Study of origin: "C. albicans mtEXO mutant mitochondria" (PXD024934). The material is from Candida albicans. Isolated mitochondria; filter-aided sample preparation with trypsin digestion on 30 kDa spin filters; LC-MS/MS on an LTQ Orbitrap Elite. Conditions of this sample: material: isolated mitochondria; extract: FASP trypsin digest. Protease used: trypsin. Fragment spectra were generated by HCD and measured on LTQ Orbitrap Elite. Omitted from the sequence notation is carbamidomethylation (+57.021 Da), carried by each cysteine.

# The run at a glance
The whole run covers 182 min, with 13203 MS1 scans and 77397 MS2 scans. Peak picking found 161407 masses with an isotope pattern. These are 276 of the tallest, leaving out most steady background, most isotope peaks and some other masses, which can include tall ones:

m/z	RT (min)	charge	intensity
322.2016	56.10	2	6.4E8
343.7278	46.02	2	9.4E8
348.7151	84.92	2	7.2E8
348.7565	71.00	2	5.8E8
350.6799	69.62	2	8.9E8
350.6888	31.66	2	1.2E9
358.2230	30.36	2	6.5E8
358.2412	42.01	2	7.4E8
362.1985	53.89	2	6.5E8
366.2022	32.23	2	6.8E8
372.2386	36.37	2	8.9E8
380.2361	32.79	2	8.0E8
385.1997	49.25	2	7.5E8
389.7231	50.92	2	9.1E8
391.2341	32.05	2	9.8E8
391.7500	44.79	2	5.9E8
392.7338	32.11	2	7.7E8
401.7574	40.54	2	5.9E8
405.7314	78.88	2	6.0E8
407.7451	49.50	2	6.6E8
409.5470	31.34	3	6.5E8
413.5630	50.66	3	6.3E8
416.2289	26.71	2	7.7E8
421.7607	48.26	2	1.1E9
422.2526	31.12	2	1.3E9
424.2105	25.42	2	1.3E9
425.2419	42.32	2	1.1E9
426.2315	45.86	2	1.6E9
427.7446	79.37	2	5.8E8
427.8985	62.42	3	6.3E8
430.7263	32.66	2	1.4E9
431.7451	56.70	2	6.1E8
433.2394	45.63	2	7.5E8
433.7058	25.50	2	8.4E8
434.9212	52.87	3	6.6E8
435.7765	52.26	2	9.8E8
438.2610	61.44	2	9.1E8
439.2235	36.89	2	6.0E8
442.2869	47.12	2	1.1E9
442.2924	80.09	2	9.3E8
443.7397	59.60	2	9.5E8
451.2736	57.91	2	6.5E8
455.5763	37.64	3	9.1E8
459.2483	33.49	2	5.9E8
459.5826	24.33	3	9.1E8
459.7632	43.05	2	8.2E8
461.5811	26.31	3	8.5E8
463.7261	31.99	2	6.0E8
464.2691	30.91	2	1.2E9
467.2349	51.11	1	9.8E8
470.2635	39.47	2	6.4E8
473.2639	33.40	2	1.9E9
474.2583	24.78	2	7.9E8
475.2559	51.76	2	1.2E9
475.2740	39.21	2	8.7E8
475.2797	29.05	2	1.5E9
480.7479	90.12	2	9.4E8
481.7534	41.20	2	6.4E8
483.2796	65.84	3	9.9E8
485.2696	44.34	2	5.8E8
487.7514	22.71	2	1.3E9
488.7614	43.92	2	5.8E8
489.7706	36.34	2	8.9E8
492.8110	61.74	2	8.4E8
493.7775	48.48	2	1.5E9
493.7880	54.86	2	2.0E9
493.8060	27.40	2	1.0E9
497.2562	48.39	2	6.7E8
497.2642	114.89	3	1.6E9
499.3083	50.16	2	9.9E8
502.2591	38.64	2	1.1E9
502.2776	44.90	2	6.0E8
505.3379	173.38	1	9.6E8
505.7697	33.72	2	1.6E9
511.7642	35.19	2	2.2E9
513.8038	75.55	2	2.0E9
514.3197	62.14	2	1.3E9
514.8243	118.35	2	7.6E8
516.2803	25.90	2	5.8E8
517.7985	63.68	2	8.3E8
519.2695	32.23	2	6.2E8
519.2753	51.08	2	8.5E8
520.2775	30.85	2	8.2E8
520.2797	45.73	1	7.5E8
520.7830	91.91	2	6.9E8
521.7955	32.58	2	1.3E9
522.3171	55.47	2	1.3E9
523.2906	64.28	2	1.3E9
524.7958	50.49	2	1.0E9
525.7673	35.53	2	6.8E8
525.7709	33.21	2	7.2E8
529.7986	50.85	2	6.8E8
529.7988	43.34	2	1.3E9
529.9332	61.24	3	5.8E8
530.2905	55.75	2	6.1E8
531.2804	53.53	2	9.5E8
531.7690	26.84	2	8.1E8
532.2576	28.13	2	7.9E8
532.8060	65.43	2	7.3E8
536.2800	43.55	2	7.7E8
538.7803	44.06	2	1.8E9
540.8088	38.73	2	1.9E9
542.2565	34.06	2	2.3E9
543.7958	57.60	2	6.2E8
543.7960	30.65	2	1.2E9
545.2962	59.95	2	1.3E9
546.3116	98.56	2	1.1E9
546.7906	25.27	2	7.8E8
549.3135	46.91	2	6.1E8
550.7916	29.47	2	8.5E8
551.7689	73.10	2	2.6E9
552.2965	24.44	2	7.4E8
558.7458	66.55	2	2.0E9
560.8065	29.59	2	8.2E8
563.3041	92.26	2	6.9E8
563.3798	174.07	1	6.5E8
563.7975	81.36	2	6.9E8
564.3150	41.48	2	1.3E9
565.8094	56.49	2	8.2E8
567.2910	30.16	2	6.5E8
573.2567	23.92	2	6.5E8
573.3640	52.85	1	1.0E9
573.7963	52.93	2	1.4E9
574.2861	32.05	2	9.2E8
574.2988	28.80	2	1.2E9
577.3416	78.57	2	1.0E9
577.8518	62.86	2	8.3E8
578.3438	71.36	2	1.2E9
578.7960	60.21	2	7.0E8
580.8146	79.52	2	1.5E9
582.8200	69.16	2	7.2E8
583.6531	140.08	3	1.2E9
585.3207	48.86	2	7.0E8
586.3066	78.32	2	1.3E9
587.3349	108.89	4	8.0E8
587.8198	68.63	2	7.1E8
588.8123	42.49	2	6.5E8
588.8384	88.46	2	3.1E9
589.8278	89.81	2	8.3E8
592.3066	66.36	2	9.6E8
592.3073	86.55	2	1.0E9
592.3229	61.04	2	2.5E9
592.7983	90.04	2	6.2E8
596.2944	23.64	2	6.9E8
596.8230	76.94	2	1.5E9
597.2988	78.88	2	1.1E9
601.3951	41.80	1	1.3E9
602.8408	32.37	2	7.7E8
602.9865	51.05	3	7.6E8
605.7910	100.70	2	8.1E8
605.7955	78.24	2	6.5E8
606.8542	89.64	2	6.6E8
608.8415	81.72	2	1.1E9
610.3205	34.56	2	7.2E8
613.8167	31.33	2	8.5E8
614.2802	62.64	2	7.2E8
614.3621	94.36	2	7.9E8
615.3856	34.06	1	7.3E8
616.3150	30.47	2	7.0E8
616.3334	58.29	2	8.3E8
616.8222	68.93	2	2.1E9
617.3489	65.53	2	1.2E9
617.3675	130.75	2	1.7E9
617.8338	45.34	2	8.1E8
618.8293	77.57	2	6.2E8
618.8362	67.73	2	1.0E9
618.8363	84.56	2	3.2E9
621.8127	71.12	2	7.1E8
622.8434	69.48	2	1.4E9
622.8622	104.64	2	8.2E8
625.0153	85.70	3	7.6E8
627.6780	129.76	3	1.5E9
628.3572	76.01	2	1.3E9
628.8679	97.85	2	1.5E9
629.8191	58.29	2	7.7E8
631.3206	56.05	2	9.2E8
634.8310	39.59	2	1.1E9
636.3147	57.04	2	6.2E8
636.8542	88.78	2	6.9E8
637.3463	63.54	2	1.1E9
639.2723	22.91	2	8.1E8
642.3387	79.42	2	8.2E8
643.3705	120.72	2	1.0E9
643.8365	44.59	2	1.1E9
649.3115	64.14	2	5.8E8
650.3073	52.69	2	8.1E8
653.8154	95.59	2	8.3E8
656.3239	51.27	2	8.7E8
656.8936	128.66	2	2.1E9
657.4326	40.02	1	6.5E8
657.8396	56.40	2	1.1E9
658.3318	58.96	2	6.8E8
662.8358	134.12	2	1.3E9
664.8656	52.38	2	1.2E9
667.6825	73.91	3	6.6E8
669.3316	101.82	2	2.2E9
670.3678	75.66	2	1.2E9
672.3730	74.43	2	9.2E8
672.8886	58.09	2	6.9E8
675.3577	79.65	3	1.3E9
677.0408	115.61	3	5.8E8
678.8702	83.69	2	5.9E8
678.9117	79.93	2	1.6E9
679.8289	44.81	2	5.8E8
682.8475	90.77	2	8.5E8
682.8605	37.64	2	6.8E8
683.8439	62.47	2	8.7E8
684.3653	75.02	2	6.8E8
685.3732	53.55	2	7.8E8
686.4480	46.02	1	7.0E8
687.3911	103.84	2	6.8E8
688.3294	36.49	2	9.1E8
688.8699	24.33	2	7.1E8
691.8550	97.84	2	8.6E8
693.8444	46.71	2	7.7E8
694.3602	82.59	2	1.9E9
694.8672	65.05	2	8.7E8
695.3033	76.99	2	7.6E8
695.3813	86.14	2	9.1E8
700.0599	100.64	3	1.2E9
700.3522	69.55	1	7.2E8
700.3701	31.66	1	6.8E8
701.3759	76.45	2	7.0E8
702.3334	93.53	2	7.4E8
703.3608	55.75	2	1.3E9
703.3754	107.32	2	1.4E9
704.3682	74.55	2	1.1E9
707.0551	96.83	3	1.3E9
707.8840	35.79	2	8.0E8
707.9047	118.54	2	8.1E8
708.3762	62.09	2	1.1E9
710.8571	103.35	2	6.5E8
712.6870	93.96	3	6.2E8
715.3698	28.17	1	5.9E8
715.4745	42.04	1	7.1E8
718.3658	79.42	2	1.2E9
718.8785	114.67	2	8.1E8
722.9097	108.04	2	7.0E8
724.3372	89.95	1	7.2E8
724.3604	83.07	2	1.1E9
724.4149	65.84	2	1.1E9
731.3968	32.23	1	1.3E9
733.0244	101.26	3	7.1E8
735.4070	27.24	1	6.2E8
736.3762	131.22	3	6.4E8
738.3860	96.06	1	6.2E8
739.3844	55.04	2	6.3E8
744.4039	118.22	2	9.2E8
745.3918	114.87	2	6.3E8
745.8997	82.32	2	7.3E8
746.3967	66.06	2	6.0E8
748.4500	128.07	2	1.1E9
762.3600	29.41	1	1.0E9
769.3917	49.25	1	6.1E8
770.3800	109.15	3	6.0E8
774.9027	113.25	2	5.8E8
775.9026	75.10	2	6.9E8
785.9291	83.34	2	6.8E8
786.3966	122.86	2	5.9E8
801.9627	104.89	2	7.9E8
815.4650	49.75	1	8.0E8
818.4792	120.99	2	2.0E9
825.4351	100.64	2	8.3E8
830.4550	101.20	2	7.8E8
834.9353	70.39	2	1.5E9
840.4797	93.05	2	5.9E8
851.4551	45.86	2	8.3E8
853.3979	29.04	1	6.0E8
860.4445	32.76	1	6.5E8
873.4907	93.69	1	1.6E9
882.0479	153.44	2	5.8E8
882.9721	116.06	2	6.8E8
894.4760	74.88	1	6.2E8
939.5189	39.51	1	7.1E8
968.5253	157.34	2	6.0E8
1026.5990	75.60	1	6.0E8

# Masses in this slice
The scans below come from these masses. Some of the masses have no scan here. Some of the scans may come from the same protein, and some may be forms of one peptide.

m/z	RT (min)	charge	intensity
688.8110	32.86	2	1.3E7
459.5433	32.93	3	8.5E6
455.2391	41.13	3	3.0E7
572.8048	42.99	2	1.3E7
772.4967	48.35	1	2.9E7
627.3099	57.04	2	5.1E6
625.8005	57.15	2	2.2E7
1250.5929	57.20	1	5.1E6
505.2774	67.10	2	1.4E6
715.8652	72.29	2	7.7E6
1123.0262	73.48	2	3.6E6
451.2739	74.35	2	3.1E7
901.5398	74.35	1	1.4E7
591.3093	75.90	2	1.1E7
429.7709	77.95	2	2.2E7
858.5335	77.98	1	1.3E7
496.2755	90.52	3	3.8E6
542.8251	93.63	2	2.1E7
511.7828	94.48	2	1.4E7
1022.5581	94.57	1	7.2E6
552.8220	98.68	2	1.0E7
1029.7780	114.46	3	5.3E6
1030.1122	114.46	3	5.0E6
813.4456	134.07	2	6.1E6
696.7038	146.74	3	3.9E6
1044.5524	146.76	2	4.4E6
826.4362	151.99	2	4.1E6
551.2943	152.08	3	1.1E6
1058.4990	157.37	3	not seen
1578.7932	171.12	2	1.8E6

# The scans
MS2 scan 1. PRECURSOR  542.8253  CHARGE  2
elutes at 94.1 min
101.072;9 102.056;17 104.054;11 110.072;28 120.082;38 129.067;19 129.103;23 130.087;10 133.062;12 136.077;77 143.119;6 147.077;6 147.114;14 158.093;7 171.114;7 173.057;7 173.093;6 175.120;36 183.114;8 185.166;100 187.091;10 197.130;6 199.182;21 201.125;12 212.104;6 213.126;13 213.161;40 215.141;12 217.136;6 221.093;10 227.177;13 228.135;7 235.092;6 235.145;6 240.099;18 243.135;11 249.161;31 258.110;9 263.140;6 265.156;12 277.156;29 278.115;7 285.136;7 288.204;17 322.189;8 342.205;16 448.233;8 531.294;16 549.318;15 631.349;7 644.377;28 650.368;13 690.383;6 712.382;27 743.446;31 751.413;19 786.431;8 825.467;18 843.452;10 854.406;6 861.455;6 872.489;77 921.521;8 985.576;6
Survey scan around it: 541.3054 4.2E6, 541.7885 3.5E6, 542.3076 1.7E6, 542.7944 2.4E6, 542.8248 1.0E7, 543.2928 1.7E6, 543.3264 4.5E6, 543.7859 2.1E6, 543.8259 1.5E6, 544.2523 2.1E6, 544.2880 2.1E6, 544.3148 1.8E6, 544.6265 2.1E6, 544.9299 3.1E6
Ranked matches: {"VIEVLNELR": "very strong"}
Protein: ATP-dependent permease (ADP1, A0A1D8PT53)
Ion assignments: {"y(1)+": 175.12, "y(2)+": 288.20, "y(4)+": 531.29, "y(5)+": 644.38, "y(6)+": 743.45, "y(7)+": 872.49, "y(8)+": 985.58, "b(2)+": 213.16, "b(3)+": 342.21, "y(1)-NH3+": 158.09, "a(2)+": 185.17, "imm E": 102.06}

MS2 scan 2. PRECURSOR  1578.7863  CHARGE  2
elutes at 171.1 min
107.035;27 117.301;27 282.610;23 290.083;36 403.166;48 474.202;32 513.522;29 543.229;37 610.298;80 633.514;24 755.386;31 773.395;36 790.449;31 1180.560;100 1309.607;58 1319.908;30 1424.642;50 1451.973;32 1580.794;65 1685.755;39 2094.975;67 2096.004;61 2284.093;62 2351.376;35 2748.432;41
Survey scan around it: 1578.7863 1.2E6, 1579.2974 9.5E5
Ranked matches: {"VSIACELVTSPSILFLDEPTSGLDSYNAR selected as M+2": "weak"}
Protein: ATP-dependent permease (ADP1, A0A1D8PT53), if the peptide is right
Ion assignments: {"y(5)+": 610.30, "y(11)+": 1180.56, "y(12)+": 1309.61, "y(13)+": 1424.64, "b(7)+": 773.40, "b(7)-H2O+": 755.39, "CEL internal": 403.17, "IACE internal": 474.20}

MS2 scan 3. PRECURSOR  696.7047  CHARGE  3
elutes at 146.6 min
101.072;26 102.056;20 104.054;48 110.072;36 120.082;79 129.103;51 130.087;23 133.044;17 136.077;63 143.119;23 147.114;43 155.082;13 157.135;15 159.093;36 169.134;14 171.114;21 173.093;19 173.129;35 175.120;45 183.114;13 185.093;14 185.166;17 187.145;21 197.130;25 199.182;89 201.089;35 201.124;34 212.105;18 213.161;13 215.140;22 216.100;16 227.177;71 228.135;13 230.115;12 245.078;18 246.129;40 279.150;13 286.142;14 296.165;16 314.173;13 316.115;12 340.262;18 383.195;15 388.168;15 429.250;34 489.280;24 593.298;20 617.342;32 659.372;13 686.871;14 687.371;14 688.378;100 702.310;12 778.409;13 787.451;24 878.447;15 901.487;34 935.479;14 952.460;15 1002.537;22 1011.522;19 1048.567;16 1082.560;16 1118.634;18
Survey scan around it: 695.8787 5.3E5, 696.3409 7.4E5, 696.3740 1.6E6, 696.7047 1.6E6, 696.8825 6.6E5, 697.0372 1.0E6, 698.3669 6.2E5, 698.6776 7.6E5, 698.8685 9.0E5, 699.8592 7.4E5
Ranked matches: {"LIILDEADAMTNVAQNSLR selected as M+1": "very strong"}
Protein: Replication factor C subunit 3 (RFC3, A0A8H6F1E5)
Ion assignments: {"y(1)+": 175.12, "y(4)+": 489.28, "y(5)+": 617.34, "y(6)+": 688.38, "y(7)+": 787.45, "y(8)+": 901.49, "y(9)+": 1002.54, "b(2)+": 227.18, "b(3)+": 340.26, "a(2)+": 199.18, "DEA internal": 316.12, "imm Q": 101.07, "imm E": 102.06, "imm M": 104.05}

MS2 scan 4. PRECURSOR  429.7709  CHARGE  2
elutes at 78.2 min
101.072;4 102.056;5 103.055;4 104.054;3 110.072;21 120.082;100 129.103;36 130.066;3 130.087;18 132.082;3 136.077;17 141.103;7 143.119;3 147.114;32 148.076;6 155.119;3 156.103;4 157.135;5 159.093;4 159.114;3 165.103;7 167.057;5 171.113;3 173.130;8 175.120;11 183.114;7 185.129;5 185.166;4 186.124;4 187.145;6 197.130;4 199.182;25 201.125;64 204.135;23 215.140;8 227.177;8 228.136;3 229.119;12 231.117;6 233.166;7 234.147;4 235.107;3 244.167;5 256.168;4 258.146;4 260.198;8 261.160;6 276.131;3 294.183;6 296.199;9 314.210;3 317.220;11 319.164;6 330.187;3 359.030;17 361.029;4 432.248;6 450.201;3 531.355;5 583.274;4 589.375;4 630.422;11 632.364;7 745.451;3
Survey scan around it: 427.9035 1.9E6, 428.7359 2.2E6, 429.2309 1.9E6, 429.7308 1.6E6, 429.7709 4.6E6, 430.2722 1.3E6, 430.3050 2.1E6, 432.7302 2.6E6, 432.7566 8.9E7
Ranked matches: {"ILSILDGK": "very strong"}
Protein: ATP-dependent permease (ADP1, A0A1D8PT53)
Ion assignments: {"y(1)+": 147.11, "y(2)+": 204.14, "y(3)+": 319.16, "y(4)+": 432.25, "y(6)+": 632.36, "y(7)+": 745.45, "b(2)+": 227.18, "b(3)+": 314.21, "y(1)-H2O+": 129.10, "y(1)-NH3+": 130.09, "y(2)-H2O+": 186.12, "b(3)-H2O+": 296.20, "a(2)+": 199.18}

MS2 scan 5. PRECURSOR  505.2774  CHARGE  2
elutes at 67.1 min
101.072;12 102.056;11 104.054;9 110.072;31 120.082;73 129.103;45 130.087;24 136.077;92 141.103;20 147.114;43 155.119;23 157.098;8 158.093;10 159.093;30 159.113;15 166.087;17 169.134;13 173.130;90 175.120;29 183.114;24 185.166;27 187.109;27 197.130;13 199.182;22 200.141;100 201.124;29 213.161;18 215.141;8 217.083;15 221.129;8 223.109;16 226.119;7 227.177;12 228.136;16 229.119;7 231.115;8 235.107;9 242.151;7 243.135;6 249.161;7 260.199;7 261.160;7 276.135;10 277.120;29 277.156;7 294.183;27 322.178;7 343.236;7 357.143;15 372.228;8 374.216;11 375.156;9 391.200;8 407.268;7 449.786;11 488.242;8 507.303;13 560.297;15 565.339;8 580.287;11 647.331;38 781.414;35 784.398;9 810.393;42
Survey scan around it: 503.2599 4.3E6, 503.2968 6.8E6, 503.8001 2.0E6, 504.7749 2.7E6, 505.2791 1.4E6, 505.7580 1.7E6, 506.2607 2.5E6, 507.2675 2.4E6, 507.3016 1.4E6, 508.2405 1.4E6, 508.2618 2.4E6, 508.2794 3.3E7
Ranked matches: {"NISESALFK selected as M+1": "very strong"}
Protein: ATP-dependent permease (ADP1, A0A1D8PT53)
Ion assignments: {"y(1)+": 147.11, "y(2)+": 294.18, "y(3)+": 407.27, "y(5)+": 565.34, "y(7)+": 781.41, "b(2)+": 228.14, "y(1)-H2O+": 129.10, "y(1)-NH3+": 130.09, "y(2)-NH3+": 277.16, "a(2)+": 200.14, "SESA internal": 375.16, "imm E": 102.06, "imm F": 120.08}

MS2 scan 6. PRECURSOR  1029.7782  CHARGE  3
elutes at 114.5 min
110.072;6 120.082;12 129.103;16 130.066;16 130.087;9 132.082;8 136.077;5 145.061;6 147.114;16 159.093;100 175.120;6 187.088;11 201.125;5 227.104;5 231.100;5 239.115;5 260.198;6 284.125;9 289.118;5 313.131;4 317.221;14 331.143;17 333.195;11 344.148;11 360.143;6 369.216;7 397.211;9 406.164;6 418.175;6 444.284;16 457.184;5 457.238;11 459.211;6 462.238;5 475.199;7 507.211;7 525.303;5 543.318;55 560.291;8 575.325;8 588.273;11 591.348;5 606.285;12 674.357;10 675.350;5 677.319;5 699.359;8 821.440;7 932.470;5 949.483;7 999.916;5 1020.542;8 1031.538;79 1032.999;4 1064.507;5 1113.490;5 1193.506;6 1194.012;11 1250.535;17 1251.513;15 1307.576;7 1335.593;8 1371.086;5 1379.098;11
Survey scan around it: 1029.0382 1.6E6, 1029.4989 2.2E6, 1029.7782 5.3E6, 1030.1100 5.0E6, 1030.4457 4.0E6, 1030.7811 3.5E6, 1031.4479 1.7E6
Ranked matches: {"SGWSGINCNLCERDDVCDQFMPEGLK": "very strong"}
Protein: ATP-dependent permease (ADP1, A0A1D8PT53)
Ion assignments: {"y(1)+": 147.11, "y(2)+": 260.20, "y(3)+": 317.22, "y(5)+": 543.32, "y(6)+": 674.36, "y(7)+": 821.44, "y(8)+": 949.48, "y(9)+": 1064.51, "y(16)++": 999.92, "y(18)++": 1113.49, "y(19)++": 1193.51, "y(20)++": 1250.54, "y(22)++": 1335.59, "y(23)++": 1379.10, "b(2)+": 145.06, "b(3)+": 331.14, "b(4)+": 418.18, "b(5)+": 475.20, "b(6)+": 588.27, "y(1)-H2O+": 129.10, "y(1)-NH3+": 130.09, "y(5)-H2O+": 525.30, "y(8)-NH3+": 932.47, "b(3)-H2O+": 313.13, "b(5)-H2O+": 457.18, "PE internal": 227.10, "PEG internal": 284.13, "PEGL internal": 397.21, "imm F": 120.08, "imm W": 159.09, "y(19)++ M+1": 1194.01}

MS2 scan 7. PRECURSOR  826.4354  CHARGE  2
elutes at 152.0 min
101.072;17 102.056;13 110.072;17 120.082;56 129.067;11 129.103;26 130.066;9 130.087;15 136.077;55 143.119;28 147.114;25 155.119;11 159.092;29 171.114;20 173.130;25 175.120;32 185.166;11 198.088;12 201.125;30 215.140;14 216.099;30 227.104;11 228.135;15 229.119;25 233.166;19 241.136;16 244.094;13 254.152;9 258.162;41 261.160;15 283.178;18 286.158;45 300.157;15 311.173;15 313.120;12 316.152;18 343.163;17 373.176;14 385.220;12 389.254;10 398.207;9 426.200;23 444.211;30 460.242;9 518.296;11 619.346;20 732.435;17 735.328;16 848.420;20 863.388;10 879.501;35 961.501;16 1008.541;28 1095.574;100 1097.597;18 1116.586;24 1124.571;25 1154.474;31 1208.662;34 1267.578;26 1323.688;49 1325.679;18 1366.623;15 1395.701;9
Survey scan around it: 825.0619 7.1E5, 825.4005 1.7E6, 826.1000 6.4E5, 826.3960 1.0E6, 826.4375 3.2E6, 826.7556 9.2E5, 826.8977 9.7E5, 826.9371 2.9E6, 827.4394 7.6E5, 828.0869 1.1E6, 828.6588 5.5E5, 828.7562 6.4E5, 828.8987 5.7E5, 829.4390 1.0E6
Ranked matches: {"AGSIDISEFLTETIR": "very strong"}
Protein: ATP-dependent permease (ADP1, A0A1D8PT53)
Ion assignments: {"y(1)+": 175.12, "y(3)+": 389.25, "y(4)+": 518.30, "y(5)+": 619.35, "y(6)+": 732.44, "y(7)+": 879.50, "y(8)+": 1008.54, "y(9)+": 1095.57, "y(10)+": 1208.66, "y(11)+": 1323.69, "b(2)+": 129.07, "b(3)+": 216.10, "b(5)+": 444.21, "b(3)-H2O+": 198.09, "b(4)-H2O+": 311.17, "b(5)-H2O+": 426.20, "a(2)+": 101.07, "SID internal": 316.15, "GSID internal": 373.18, "imm E": 102.06, "imm F": 120.08}

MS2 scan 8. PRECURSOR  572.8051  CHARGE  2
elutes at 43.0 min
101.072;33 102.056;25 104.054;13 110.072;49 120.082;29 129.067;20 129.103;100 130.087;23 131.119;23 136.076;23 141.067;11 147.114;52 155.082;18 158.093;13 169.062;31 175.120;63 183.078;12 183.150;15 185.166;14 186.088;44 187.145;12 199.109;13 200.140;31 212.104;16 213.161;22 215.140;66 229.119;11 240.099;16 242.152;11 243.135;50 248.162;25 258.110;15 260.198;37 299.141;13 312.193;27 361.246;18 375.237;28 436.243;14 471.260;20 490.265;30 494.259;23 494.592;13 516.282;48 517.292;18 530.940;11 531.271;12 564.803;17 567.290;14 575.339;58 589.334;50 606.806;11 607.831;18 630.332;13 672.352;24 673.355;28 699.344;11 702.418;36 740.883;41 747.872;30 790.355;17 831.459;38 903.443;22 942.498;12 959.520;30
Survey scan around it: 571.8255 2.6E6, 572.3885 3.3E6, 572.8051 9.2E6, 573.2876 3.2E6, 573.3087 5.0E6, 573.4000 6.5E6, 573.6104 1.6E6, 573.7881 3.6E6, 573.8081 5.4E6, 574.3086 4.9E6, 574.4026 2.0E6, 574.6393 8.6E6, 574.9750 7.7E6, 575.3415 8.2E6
Ranked matches: {"GQQEIVDTVR": "very strong"}
Protein: Replication factor C subunit 3 (RFC3, A0A8H6F1E5)
Ion assignments: {"y(1)+": 175.12, "y(3)+": 375.24, "y(4)+": 490.27, "y(5)+": 589.33, "y(6)+": 702.42, "y(7)+": 831.46, "y(8)+": 959.52, "b(2)+": 186.09, "y(8)-NH3+": 942.50, "y(8)-H2O++": 471.26, "b(2)-NH3+": 169.06, "a(2)+": 158.09, "imm Q": 101.07, "imm E": 102.06}

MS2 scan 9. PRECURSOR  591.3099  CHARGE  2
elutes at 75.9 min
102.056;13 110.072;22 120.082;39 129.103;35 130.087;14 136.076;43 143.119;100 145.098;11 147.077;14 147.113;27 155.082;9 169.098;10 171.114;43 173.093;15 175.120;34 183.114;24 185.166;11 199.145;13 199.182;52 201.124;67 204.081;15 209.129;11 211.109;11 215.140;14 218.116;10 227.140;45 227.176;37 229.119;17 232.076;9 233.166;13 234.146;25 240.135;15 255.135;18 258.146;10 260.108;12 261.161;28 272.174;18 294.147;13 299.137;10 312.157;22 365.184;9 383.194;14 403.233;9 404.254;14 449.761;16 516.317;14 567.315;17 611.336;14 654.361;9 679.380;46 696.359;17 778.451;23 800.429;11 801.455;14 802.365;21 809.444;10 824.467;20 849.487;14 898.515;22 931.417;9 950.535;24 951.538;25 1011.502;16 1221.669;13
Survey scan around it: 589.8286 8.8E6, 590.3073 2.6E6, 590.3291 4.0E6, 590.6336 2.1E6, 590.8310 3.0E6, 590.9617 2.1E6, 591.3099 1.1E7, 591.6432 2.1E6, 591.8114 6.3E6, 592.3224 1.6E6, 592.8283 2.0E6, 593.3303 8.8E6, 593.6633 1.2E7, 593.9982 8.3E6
Ranked matches: {"GLSDIEYGISK": "very strong"}
Protein: Replication factor C subunit 3 (RFC3, A0A8H6F1E5)
Ion assignments: {"y(1)+": 147.11, "y(2)+": 234.15, "y(4)+": 404.25, "y(5)+": 567.32, "y(6)+": 696.36, "y(7)+": 809.44, "y(9)+": 1011.50, "b(2)+": 171.11, "b(3)+": 258.15, "y(1)-H2O+": 129.10, "y(1)-NH3+": 130.09, "b(3)-H2O+": 240.14, "a(2)+": 143.12, "imm E": 102.06, "imm Y": 136.08}
Probable second peptide in the scan: EVTAVYIVER/2 at m/z 589.83, with y(1)+ 175.12, b(2)+ 229.12, y(3)+ 403.23, y(4)+ 516.32, y(5)+ 679.38, y(6)+ 778.45, y(7)+ 849.49, y(8)+ 950.54

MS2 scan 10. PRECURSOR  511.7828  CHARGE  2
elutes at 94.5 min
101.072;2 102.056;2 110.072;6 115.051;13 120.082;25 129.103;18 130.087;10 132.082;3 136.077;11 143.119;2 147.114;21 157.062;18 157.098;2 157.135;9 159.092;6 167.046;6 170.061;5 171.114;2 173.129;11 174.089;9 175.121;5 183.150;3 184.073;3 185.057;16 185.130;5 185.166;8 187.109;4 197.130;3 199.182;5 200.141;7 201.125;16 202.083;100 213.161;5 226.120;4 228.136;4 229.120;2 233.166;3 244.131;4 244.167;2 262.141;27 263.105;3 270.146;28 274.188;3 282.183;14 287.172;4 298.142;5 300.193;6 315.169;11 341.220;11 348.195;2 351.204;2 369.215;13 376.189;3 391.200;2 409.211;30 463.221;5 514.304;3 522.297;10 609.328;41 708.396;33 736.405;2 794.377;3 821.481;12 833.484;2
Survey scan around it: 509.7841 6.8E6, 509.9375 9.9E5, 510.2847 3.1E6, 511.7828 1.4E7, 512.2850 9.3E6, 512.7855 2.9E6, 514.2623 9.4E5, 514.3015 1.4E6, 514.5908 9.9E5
Ranked matches: {"SNIVSLFDK": "very strong"}
Protein: ATP-dependent permease (ADP1, A0A1D8PT53)
Ion assignments: {"y(1)+": 147.11, "y(2)+": 262.14, "y(3)+": 409.21, "y(4)+": 522.30, "y(5)+": 609.33, "y(6)+": 708.40, "y(7)+": 821.48, "b(2)+": 202.08, "b(3)+": 315.17, "y(1)-H2O+": 129.10, "y(1)-NH3+": 130.09, "y(2)-H2O+": 244.13, "y(3)-H2O+": 391.20, "b(2)-H2O+": 184.07, "b(2)-NH3+": 185.06, "b(3)-NH3+": 298.14, "a(2)+": 174.09, "a(3)+": 287.17, "SL-CO internal": 173.13, "IV-CO internal": 185.17, "VS internal": 187.11, "NI-CO internal": 200.14, "SL internal": 201.13, "IV internal": 213.16, "NI internal": 228.14, "FD internal": 263.11, "IVS-H2O internal": 282.18, "IVS internal": 300.19, "SLF internal": 348.20, "LFD internal": 376.19, "SLFD internal": 463.22, "imm F": 120.08}

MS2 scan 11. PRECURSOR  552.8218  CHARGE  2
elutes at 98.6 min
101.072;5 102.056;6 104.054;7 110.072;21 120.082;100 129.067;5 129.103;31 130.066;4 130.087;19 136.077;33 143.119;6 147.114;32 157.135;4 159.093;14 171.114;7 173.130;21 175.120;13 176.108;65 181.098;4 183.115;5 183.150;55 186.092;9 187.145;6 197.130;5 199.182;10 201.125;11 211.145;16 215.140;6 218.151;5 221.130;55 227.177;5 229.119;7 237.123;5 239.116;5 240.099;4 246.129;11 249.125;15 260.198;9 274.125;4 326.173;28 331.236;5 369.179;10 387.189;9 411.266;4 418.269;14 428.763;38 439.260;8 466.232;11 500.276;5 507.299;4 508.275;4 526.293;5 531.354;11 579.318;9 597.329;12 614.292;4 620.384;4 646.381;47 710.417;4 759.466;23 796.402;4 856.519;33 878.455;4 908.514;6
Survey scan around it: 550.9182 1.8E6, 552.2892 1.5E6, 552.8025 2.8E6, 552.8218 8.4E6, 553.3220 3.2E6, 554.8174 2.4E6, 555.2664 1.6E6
Ranked matches: {"FTPIDISAIK": "very strong"}
Protein: Replication factor C subunit 3 (RFC3, A0A8H6F1E5)
Ion assignments: {"y(1)+": 147.11, "y(2)+": 260.20, "y(3)+": 331.24, "y(4)+": 418.27, "y(5)+": 531.35, "y(6)+": 646.38, "y(7)+": 759.47, "y(8)+": 856.52, "y(8)++": 428.76, "b(2)+": 249.13, "y(1)-H2O+": 129.10, "y(1)-NH3+": 130.09, "a(2)+": 221.13, "IS-CO internal": 173.13, "IS-H2O internal": 183.12, "PI-CO internal": 183.15, "IS internal": 201.13, "PI internal": 211.15, "ID internal": 229.12, "PID internal": 326.17, "DISA internal": 387.19, "PIDI internal": 439.26, "PIDIS internal": 526.29, "PIDISA internal": 597.33, "imm F": 120.08}

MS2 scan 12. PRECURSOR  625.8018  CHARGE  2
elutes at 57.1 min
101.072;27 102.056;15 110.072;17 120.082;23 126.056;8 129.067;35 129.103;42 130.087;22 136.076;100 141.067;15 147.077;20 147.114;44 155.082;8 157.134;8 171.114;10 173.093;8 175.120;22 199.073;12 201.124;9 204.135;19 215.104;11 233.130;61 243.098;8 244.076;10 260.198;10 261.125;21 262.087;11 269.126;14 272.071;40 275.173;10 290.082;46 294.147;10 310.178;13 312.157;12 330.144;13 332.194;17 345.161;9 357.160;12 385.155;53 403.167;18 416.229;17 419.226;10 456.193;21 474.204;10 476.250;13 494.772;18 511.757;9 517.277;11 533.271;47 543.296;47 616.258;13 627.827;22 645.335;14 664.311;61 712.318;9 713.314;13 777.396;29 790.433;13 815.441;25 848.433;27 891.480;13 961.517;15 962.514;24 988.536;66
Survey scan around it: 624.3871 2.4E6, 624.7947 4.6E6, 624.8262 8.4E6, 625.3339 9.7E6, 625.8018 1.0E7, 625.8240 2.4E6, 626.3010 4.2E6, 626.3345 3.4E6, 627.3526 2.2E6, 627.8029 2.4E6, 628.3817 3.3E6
Ranked matches: {"ECLAIMGGSGAGK": "very strong"}
Protein: ATP-dependent permease (ADP1, A0A1D8PT53)
Ion assignments: {"y(1)+": 147.11, "y(2)+": 204.14, "y(3)+": 275.17, "y(4)+": 332.19, "y(5)+": 419.23, "y(6)+": 476.25, "y(7)+": 533.27, "y(8)+": 664.31, "y(9)+": 777.40, "y(10)+": 848.43, "y(11)+": 961.52, "b(2)+": 290.08, "b(3)+": 403.17, "b(4)+": 474.20, "y(1)-H2O+": 129.10, "y(1)-NH3+": 130.09, "b(2)-H2O+": 272.07, "b(3)-H2O+": 385.16, "b(4)-H2O+": 456.19, "a(1)+": 102.06, "a(2)+": 262.09, "CLA internal": 345.16}

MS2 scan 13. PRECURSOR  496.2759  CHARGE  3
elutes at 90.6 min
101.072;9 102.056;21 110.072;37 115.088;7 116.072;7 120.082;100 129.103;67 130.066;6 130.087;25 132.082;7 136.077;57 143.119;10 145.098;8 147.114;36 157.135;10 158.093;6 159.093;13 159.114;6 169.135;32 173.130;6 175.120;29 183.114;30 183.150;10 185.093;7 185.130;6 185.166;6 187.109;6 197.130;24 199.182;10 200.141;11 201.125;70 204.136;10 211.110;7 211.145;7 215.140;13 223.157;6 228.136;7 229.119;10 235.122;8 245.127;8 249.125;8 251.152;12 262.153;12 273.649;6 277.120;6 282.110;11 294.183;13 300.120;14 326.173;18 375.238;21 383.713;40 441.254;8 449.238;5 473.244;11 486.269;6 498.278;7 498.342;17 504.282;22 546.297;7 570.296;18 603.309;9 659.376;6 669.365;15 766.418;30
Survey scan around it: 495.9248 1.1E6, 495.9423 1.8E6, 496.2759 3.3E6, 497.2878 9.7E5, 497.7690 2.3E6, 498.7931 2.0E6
Ranked matches: {"LPHLLFYGPSGTGK": "strong"}
Protein: Replication factor C subunit 3 (RFC3, A0A8H6F1E5)
Ion assignments: {"y(1)+": 147.11, "y(2)+": 204.14, "y(5)+": 449.24, "y(6)++": 273.65, "y(7)+": 603.31, "b(2)+": 211.15, "y(1)-H2O+": 129.10, "y(1)-NH3+": 130.09, "y(2)-NH3+": 187.11, "a(2)+": 183.15, "imm H": 110.07, "imm F": 120.08, "imm Y": 136.08}

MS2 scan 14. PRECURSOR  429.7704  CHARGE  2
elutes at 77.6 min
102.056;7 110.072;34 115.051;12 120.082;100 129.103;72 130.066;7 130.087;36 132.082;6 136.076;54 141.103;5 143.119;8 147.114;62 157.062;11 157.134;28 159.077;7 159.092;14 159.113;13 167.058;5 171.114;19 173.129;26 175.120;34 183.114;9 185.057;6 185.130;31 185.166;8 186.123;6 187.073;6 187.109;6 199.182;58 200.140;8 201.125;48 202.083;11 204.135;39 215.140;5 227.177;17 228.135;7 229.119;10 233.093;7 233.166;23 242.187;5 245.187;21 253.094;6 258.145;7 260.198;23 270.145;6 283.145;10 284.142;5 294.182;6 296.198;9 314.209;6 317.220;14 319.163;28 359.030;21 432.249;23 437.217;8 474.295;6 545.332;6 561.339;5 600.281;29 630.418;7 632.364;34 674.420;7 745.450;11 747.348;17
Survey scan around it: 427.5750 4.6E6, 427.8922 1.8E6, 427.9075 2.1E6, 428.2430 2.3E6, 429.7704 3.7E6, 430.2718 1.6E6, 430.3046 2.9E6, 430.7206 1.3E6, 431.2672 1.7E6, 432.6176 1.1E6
Same precursor as scan 4. The peaks in common include scan 4's b(2)+, b(3)+, y(1)+, y(2)+, y(3)+, y(4)+, y(6)+ and y(7)+.
Ranked matches: {"ILSILDGK": "very strong"}
Protein: ATP-dependent permease (ADP1, A0A1D8PT53)
Ion assignments: {"y(1)+": 147.11, "y(2)+": 204.14, "y(3)+": 319.16, "y(4)+": 432.25, "y(5)+": 545.33, "y(6)+": 632.36, "y(7)+": 745.45, "b(2)+": 227.18, "b(3)+": 314.21, "y(1)-H2O+": 129.10, "y(1)-NH3+": 130.09, "y(2)-H2O+": 186.12, "y(2)-NH3+": 187.11, "b(3)-H2O+": 296.20, "a(2)+": 199.18}

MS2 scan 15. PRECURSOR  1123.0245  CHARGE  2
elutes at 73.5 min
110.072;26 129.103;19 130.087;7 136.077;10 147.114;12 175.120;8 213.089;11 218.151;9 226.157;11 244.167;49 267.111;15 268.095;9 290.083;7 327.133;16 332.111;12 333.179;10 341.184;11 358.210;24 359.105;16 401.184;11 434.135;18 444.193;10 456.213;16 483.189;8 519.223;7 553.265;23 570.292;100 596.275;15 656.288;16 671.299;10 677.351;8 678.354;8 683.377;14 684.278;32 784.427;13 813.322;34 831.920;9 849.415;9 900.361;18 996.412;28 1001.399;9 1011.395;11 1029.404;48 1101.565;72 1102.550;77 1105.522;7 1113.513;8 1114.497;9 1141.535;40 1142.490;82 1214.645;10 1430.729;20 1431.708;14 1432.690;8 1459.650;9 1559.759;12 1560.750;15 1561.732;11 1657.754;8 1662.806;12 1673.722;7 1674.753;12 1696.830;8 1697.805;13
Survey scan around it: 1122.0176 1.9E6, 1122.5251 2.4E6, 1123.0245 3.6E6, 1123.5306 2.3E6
Ranked matches: {"SGECIHESEIPGYTLPDNPK selected as M+2": "very strong"}
Protein: ATP-dependent permease (ADP1, A0A1D8PT53)
Ion assignments: {"y(1)+": 147.11, "y(2)+": 244.17, "y(3)+": 358.21, "y(5)+": 570.29, "y(6)+": 683.38, "y(7)+": 784.43, "y(10)+": 1101.57, "y(11)+": 1214.65, "y(13)+": 1430.73, "y(14)+": 1559.76, "y(15)+": 1696.83, "b(4)+": 434.14, "b(6)+": 684.28, "b(7)+": 813.32, "b(8)+": 900.36, "b(9)+": 1029.40, "b(10)+": 1142.49, "b(13)+": 1459.65, "y(1)-H2O+": 129.10, "y(1)-NH3+": 130.09, "y(2)-H2O+": 226.16, "y(3)-NH3+": 341.18, "y(4)-NH3+": 456.21, "y(5)-NH3+": 553.27, "b(9)-H2O+": 1011.40, "a(6)+": 656.29, "a(10)+": 1114.50, "parent-NH3++": 1113.51, "PD internal": 213.09, "HE internal": 267.11, "EC internal": 290.08, "PDN internal": 327.13, "HESE internal": 483.19, "imm H": 110.07, "imm Y": 136.08, "y(14)+ M+1": 1560.75}

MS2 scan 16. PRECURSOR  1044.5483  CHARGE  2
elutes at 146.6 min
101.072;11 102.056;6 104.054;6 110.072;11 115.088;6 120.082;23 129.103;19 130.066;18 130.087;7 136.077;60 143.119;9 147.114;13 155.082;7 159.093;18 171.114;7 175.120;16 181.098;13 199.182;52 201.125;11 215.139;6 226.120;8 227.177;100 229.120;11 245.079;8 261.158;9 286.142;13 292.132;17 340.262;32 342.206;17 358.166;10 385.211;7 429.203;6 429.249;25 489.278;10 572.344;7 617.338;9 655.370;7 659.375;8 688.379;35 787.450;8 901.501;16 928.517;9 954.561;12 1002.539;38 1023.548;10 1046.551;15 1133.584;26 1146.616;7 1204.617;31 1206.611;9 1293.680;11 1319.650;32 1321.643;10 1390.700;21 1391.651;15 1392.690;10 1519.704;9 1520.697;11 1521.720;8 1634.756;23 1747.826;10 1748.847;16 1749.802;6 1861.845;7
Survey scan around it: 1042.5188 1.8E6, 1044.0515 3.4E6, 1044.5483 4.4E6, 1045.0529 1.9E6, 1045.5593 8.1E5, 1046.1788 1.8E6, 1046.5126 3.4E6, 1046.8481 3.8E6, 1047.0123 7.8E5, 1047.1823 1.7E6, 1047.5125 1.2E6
Ranked matches: {"LIILDEADAMTNVAQNSLR selected as M+1": "very strong"}
Protein: Replication factor C subunit 3 (RFC3, A0A8H6F1E5)
Ion assignments: {"y(1)+": 175.12, "y(4)+": 489.28, "y(5)+": 617.34, "y(6)+": 688.38, "y(7)+": 787.45, "y(8)+": 901.50, "y(9)+": 1002.54, "y(10)+": 1133.58, "y(11)+": 1204.62, "y(12)+": 1319.65, "y(13)+": 1390.70, "y(15)+": 1634.76, "y(16)+": 1747.83, "b(2)+": 227.18, "b(3)+": 340.26, "a(2)+": 199.18, "VA-CO internal": 143.12, "VA internal": 171.11, "SL internal": 201.13, "LD internal": 229.12, "DE internal": 245.08, "ILD internal": 342.21, "LDE internal": 358.17, "LDEA internal": 429.20, "imm Q": 101.07, "imm E": 102.06, "imm M": 104.05}

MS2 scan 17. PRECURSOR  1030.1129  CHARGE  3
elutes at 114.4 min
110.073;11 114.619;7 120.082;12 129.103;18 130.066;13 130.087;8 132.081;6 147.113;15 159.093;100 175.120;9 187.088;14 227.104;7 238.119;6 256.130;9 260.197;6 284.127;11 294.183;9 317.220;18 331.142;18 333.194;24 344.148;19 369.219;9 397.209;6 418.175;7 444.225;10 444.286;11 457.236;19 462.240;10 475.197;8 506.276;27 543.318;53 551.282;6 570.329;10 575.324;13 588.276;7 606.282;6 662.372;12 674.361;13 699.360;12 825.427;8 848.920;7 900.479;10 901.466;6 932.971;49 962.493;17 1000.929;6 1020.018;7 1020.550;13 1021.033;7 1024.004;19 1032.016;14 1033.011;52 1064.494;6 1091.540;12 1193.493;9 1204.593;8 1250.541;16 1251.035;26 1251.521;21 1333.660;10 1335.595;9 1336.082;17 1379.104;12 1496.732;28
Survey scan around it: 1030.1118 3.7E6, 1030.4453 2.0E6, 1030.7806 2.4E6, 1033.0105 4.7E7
Ranked matches: {"SGWSGINCNLCERDDVCDQFMPEGLK selected as M+1": "strong"}
Protein: ATP-dependent permease (ADP1, A0A1D8PT53)
Ion assignments: {"y(1)+": 147.11, "y(2)+": 260.20, "y(3)+": 317.22, "y(5)+": 543.32, "y(6)+": 674.36, "y(9)+": 1064.49, "y(19)++": 1193.49, "y(20)++": 1250.54, "y(22)++": 1335.60, "y(23)++": 1379.10, "b(3)+": 331.14, "b(4)+": 418.18, "b(5)+": 475.20, "b(6)+": 588.28, "y(1)-H2O+": 129.10, "y(1)-NH3+": 130.09, "PEG internal": 284.13, "PEGL internal": 397.21, "WSGI internal": 444.23, "imm F": 120.08, "imm W": 159.09, "y(20)++ M+1": 1251.04}

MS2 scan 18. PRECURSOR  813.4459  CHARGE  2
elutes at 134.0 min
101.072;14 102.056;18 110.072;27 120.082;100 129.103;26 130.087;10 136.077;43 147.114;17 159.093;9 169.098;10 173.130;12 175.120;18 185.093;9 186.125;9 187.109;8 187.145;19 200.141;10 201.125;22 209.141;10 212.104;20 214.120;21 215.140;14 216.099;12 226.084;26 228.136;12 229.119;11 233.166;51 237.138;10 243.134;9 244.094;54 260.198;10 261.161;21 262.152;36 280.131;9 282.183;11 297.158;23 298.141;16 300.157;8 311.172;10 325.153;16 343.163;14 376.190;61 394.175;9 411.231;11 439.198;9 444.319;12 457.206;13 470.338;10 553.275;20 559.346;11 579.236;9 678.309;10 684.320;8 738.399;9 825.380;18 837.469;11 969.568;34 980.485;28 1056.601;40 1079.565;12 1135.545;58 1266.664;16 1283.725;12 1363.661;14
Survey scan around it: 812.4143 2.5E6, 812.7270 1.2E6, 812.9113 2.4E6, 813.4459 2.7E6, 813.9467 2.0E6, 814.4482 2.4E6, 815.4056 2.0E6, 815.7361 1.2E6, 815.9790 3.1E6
Ranked matches: {"ENVNISPEAIDALLK": "very strong"}
Protein: Replication factor C subunit 3 (RFC3, A0A8H6F1E5)
Ion assignments: {"y(1)+": 147.11, "y(2)+": 260.20, "y(4)+": 444.32, "y(5)+": 559.35, "y(9)+": 969.57, "y(10)+": 1056.60, "y(12)+": 1283.73, "b(2)+": 244.09, "b(3)+": 343.16, "b(4)+": 457.21, "y(1)-H2O+": 129.10, "y(1)-NH3+": 130.09, "b(2)-H2O+": 226.08, "b(3)-H2O+": 325.15, "b(4)-H2O+": 439.20, "a(1)+": 102.06, "a(2)+": 216.10, "PEA-H2O internal": 280.13, "PEA internal": 298.14, "AID internal": 300.16}
Probable second peptide in the scan: FIDLPNVFVSDDSR/2 at m/z 812.41, with y(1)+ 175.12, b(2)+ 261.16, y(2)+ 262.15, b(3)+ 376.19, y(5)+ 579.24, y(6)+ 678.31, y(7)+ 825.38, y(10)+ 1135.55, y(12)+ 1363.66

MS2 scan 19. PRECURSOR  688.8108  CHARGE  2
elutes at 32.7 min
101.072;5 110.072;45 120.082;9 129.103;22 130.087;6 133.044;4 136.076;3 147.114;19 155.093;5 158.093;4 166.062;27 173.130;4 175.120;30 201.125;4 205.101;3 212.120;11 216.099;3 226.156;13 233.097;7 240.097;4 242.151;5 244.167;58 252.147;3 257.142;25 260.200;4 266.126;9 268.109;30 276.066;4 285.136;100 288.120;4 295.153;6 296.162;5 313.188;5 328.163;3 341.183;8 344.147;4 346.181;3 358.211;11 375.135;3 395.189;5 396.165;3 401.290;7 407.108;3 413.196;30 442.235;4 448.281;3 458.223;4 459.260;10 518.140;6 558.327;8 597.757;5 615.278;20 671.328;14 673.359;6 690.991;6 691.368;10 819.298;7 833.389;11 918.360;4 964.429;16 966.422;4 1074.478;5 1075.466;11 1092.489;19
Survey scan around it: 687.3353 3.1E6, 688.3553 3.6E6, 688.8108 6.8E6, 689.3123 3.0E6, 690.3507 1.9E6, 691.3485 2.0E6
Ranked matches: {"FHQMCDVTNPK": "very strong"}
Protein: ATP-dependent permease (ADP1, A0A1D8PT53)
Ion assignments: {"y(1)+": 147.11, "y(2)+": 244.17, "y(3)+": 358.21, "y(4)+": 459.26, "y(5)+": 558.33, "y(6)+": 673.36, "y(7)+": 833.39, "y(8)+": 964.43, "y(9)+": 1092.49, "y(10)++": 615.28, "b(2)+": 285.14, "b(3)+": 413.20, "b(6)+": 819.30, "b(7)+": 918.36, "y(1)-H2O+": 129.10, "y(1)-NH3+": 130.09, "y(2)-H2O+": 226.16, "y(3)-NH3+": 341.18, "y(4)-NH3+": 442.24, "y(9)-H2O+": 1074.48, "y(9)-NH3+": 1075.47, "b(3)-H2O+": 395.19, "b(3)-NH3+": 396.17, "a(2)+": 257.14, "VT-CO internal": 173.13, "VT internal": 201.13, "TN internal": 216.10, "HQ internal": 266.13, "CD internal": 276.07, "CDV internal": 375.14, "MCD internal": 407.11, "imm Q": 101.07, "imm H": 110.07, "imm F": 120.08, "imm C(cam)": 133.04}

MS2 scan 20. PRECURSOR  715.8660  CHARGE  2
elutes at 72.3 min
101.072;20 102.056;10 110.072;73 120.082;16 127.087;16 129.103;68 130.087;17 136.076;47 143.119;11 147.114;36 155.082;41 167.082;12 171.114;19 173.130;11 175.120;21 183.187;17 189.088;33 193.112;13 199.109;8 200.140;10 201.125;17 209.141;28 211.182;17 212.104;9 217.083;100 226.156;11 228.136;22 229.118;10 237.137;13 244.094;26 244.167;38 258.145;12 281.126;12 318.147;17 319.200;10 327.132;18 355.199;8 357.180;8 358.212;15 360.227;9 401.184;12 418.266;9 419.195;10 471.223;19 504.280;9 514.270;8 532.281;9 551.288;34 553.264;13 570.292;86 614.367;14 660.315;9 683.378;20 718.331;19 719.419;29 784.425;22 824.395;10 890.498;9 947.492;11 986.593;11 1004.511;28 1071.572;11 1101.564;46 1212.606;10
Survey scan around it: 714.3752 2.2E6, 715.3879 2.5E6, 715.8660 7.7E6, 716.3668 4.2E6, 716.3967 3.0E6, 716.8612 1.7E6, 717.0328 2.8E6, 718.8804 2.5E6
Ranked matches: {"SEIPGYTLPDNPK": "very strong"}
Protein: ATP-dependent permease (ADP1, A0A1D8PT53)
Ion assignments: {"y(1)+": 147.11, "y(2)+": 244.17, "y(3)+": 358.21, "y(5)+": 570.29, "y(6)+": 683.38, "y(7)+": 784.43, "y(8)+": 947.49, "y(9)+": 1004.51, "y(10)+": 1101.56, "y(10)++": 551.29, "b(2)+": 217.08, "y(1)-H2O+": 129.10, "y(1)-NH3+": 130.09, "y(2)-H2O+": 226.16, "y(5)-NH3+": 553.26, "a(2)+": 189.09, "PG-CO internal": 127.09, "PG internal": 155.08, "NP internal": 212.10, "PGY internal": 318.15, "PDN internal": 327.13, "PGYT internal": 419.20, "PGYTL internal": 532.28, "imm E": 102.06, "imm Y": 136.08}

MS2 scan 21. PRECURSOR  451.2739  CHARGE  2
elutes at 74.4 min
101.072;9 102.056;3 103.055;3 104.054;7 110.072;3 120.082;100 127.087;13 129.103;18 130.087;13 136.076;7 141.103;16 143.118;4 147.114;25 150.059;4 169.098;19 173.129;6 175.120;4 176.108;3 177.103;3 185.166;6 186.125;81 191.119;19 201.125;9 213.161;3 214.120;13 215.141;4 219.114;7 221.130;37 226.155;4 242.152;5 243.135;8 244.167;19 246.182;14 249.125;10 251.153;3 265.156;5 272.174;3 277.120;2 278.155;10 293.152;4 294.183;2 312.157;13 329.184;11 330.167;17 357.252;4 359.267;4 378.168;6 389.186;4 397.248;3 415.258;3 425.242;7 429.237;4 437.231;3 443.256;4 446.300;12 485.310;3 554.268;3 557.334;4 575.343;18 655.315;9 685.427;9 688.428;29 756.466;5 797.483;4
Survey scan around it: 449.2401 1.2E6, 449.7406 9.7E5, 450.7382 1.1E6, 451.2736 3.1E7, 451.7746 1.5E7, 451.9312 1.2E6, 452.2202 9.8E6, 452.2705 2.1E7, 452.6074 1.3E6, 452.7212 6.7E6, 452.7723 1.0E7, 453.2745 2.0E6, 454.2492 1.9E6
Ranked matches: {"NVIESLVK": "very strong"}
Protein: ATP-dependent permease (ADP1, A0A1D8PT53)
Ion assignments: {"y(1)+": 147.11, "y(2)+": 246.18, "y(3)+": 359.27, "y(4)+": 446.30, "y(5)+": 575.34, "y(6)+": 688.43, "b(2)+": 214.12, "y(1)-H2O+": 129.10, "y(1)-NH3+": 130.09, "y(4)-NH3++": 215.14, "y(5)-H2O+": 557.33, "a(2)+": 186.13, "IES-H2O internal": 312.16, "IES internal": 330.17, "VIES internal": 429.24, "IESL internal": 443.26, "imm E": 102.06}
Probable second peptide in the scan: FASIQLPK/2 at m/z 452.27, with b(2)+ 219.11, y(2)+ 244.17, y(3)+ 357.25, y(4)+ 485.31, y(6)+ 685.43, y(7)+ 756.47

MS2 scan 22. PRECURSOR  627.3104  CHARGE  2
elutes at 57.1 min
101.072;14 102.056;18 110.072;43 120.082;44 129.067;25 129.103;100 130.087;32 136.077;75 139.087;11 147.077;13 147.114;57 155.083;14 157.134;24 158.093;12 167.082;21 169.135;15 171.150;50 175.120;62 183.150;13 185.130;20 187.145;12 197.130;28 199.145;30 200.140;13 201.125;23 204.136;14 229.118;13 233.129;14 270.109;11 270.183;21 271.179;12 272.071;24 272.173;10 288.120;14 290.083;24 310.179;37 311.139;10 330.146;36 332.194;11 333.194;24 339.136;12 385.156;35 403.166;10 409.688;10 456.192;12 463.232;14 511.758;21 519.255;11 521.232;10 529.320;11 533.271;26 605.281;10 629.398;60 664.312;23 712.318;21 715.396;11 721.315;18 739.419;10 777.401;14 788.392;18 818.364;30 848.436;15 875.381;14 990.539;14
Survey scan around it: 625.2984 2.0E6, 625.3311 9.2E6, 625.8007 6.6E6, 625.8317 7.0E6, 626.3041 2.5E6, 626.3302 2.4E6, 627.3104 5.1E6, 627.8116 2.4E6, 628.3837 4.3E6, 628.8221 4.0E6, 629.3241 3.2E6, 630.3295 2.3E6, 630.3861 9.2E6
Ranked matches: {"ECLAIMGGSGAGK selected as M+3": "strong"}
Protein: ATP-dependent permease (ADP1, A0A1D8PT53)
Ion assignments: {"y(1)+": 147.11, "y(2)+": 204.14, "y(4)+": 332.19, "y(7)+": 533.27, "y(8)+": 664.31, "y(9)+": 777.40, "y(10)+": 848.44, "b(2)+": 290.08, "b(3)+": 403.17, "y(1)-H2O+": 129.10, "y(1)-NH3+": 130.09, "b(2)-H2O+": 272.07, "b(3)-H2O+": 385.16, "b(4)-H2O+": 456.19, "a(1)+": 102.06}

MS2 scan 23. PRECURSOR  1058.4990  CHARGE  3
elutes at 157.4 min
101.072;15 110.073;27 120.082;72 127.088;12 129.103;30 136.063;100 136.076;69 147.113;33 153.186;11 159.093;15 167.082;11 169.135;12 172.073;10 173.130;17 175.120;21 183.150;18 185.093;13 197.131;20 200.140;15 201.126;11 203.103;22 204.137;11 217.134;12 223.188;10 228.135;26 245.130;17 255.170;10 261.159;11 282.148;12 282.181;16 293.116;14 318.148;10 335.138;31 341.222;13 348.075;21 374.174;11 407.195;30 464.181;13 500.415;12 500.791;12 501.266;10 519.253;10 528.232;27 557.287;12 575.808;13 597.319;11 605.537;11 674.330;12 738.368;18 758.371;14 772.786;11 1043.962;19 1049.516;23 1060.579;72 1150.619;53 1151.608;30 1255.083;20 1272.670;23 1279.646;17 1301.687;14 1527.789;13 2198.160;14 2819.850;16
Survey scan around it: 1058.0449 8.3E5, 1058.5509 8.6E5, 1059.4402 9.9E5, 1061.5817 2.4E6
Ranked matches: {"NGYEPLDSDPSVMNLNFEPTTLSFEDIK selected as M+1": "moderate", "NGYEPLDSDPSVMN(+0.98)LNFEPTTLSFEDIK": "very weak"}
Either deamidation, or the instrument picked a heavier isotope.
Protein: ATP-dependent permease (ADP1, A0A1D8PT53)
Ion assignments, taking the likeliest candidate: {"y(1)+": 147.11, "y(6)+": 738.37, "y(10)+": 1150.62, "y(10)++": 575.81, "y(11)+": 1279.65, "b(2)+": 172.07, "b(3)+": 335.14, "b(4)+": 464.18, "y(1)-H2O+": 129.10, "SVM internal": 318.15, "FEP internal": 374.17, "PLDSD internal": 528.23, "imm F": 120.08, "imm Y": 136.08}

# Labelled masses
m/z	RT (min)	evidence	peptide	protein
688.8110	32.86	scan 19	FHQMCDVTNPK	ADP1
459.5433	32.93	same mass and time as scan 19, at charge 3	FHQMCDVTNPK	ADP1
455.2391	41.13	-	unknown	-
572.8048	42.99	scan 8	GQQEIVDTVR	RFC3
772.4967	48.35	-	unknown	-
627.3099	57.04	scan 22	ECLAIMGGSGAGK selected as M+3	ADP1
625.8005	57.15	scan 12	ECLAIMGGSGAGK	ADP1
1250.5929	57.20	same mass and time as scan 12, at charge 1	ECLAIMGGSGAGK	ADP1
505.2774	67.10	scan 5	NISESALFK selected as M+1	ADP1
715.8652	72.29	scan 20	SEIPGYTLPDNPK	ADP1
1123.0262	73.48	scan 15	SGECIHESEIPGYTLPDNPK selected as M+2	ADP1
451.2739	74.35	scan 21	NVIESLVK	ADP1
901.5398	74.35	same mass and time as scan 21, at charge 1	NVIESLVK	ADP1
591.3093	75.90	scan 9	GLSDIEYGISK	RFC3
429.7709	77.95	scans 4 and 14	ILSILDGK	ADP1
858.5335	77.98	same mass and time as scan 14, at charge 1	ILSILDGK	ADP1
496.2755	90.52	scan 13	LPHLLFYGPSGTGK	RFC3
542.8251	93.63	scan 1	VIEVLNELR	ADP1
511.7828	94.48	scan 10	SNIVSLFDK	ADP1
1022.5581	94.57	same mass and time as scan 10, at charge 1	SNIVSLFDK	ADP1
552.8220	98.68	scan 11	FTPIDISAIK	RFC3
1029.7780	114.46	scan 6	SGWSGINCNLCERDDVCDQFMPEGLK	ADP1
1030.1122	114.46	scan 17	SGWSGINCNLCERDDVCDQFMPEGLK selected as M+1	ADP1
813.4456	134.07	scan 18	ENVNISPEAIDALLK	RFC3
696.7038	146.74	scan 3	LIILDEADAMTNVAQNSLR selected as M+1	RFC3
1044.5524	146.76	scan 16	LIILDEADAMTNVAQNSLR selected as M+1	RFC3
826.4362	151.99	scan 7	AGSIDISEFLTETIR	ADP1
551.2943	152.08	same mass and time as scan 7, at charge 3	AGSIDISEFLTETIR	ADP1
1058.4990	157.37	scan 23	NGYEPLDSDPSVMNLNFEPTTLSFEDIK selected as M+1 (uncertain)	ADP1
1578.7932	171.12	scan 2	VSIACELVTSPSILFLDEPTSGLDSYNAR selected as M+2 (uncertain)	ADP1, if the peptide is right

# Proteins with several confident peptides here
- Scans 1, 4, 5, 6, 7, 10, 12, 14, 15, 17, 19, 20, 21, 22 and 23: 12 peptides of ATP-dependent permease (ADP1, A0A1D8PT53). These scans cover residues 136-161, 174-192, 258-272, 312-331, 357-365, 367-394, 415-427, 503-511, 565-572 and 590-598 of its 1038 residues. Scan 2 may belong here too.
- Scans 3, 8, 9, 11, 13, 16 and 18: 6 peptides of Replication factor C subunit 3 (RFC3, A0A8H6F1E5). These scans cover residues 25-34, 42-55, 119-137, 172-181, 191-205 and 314-324 of its 347 residues.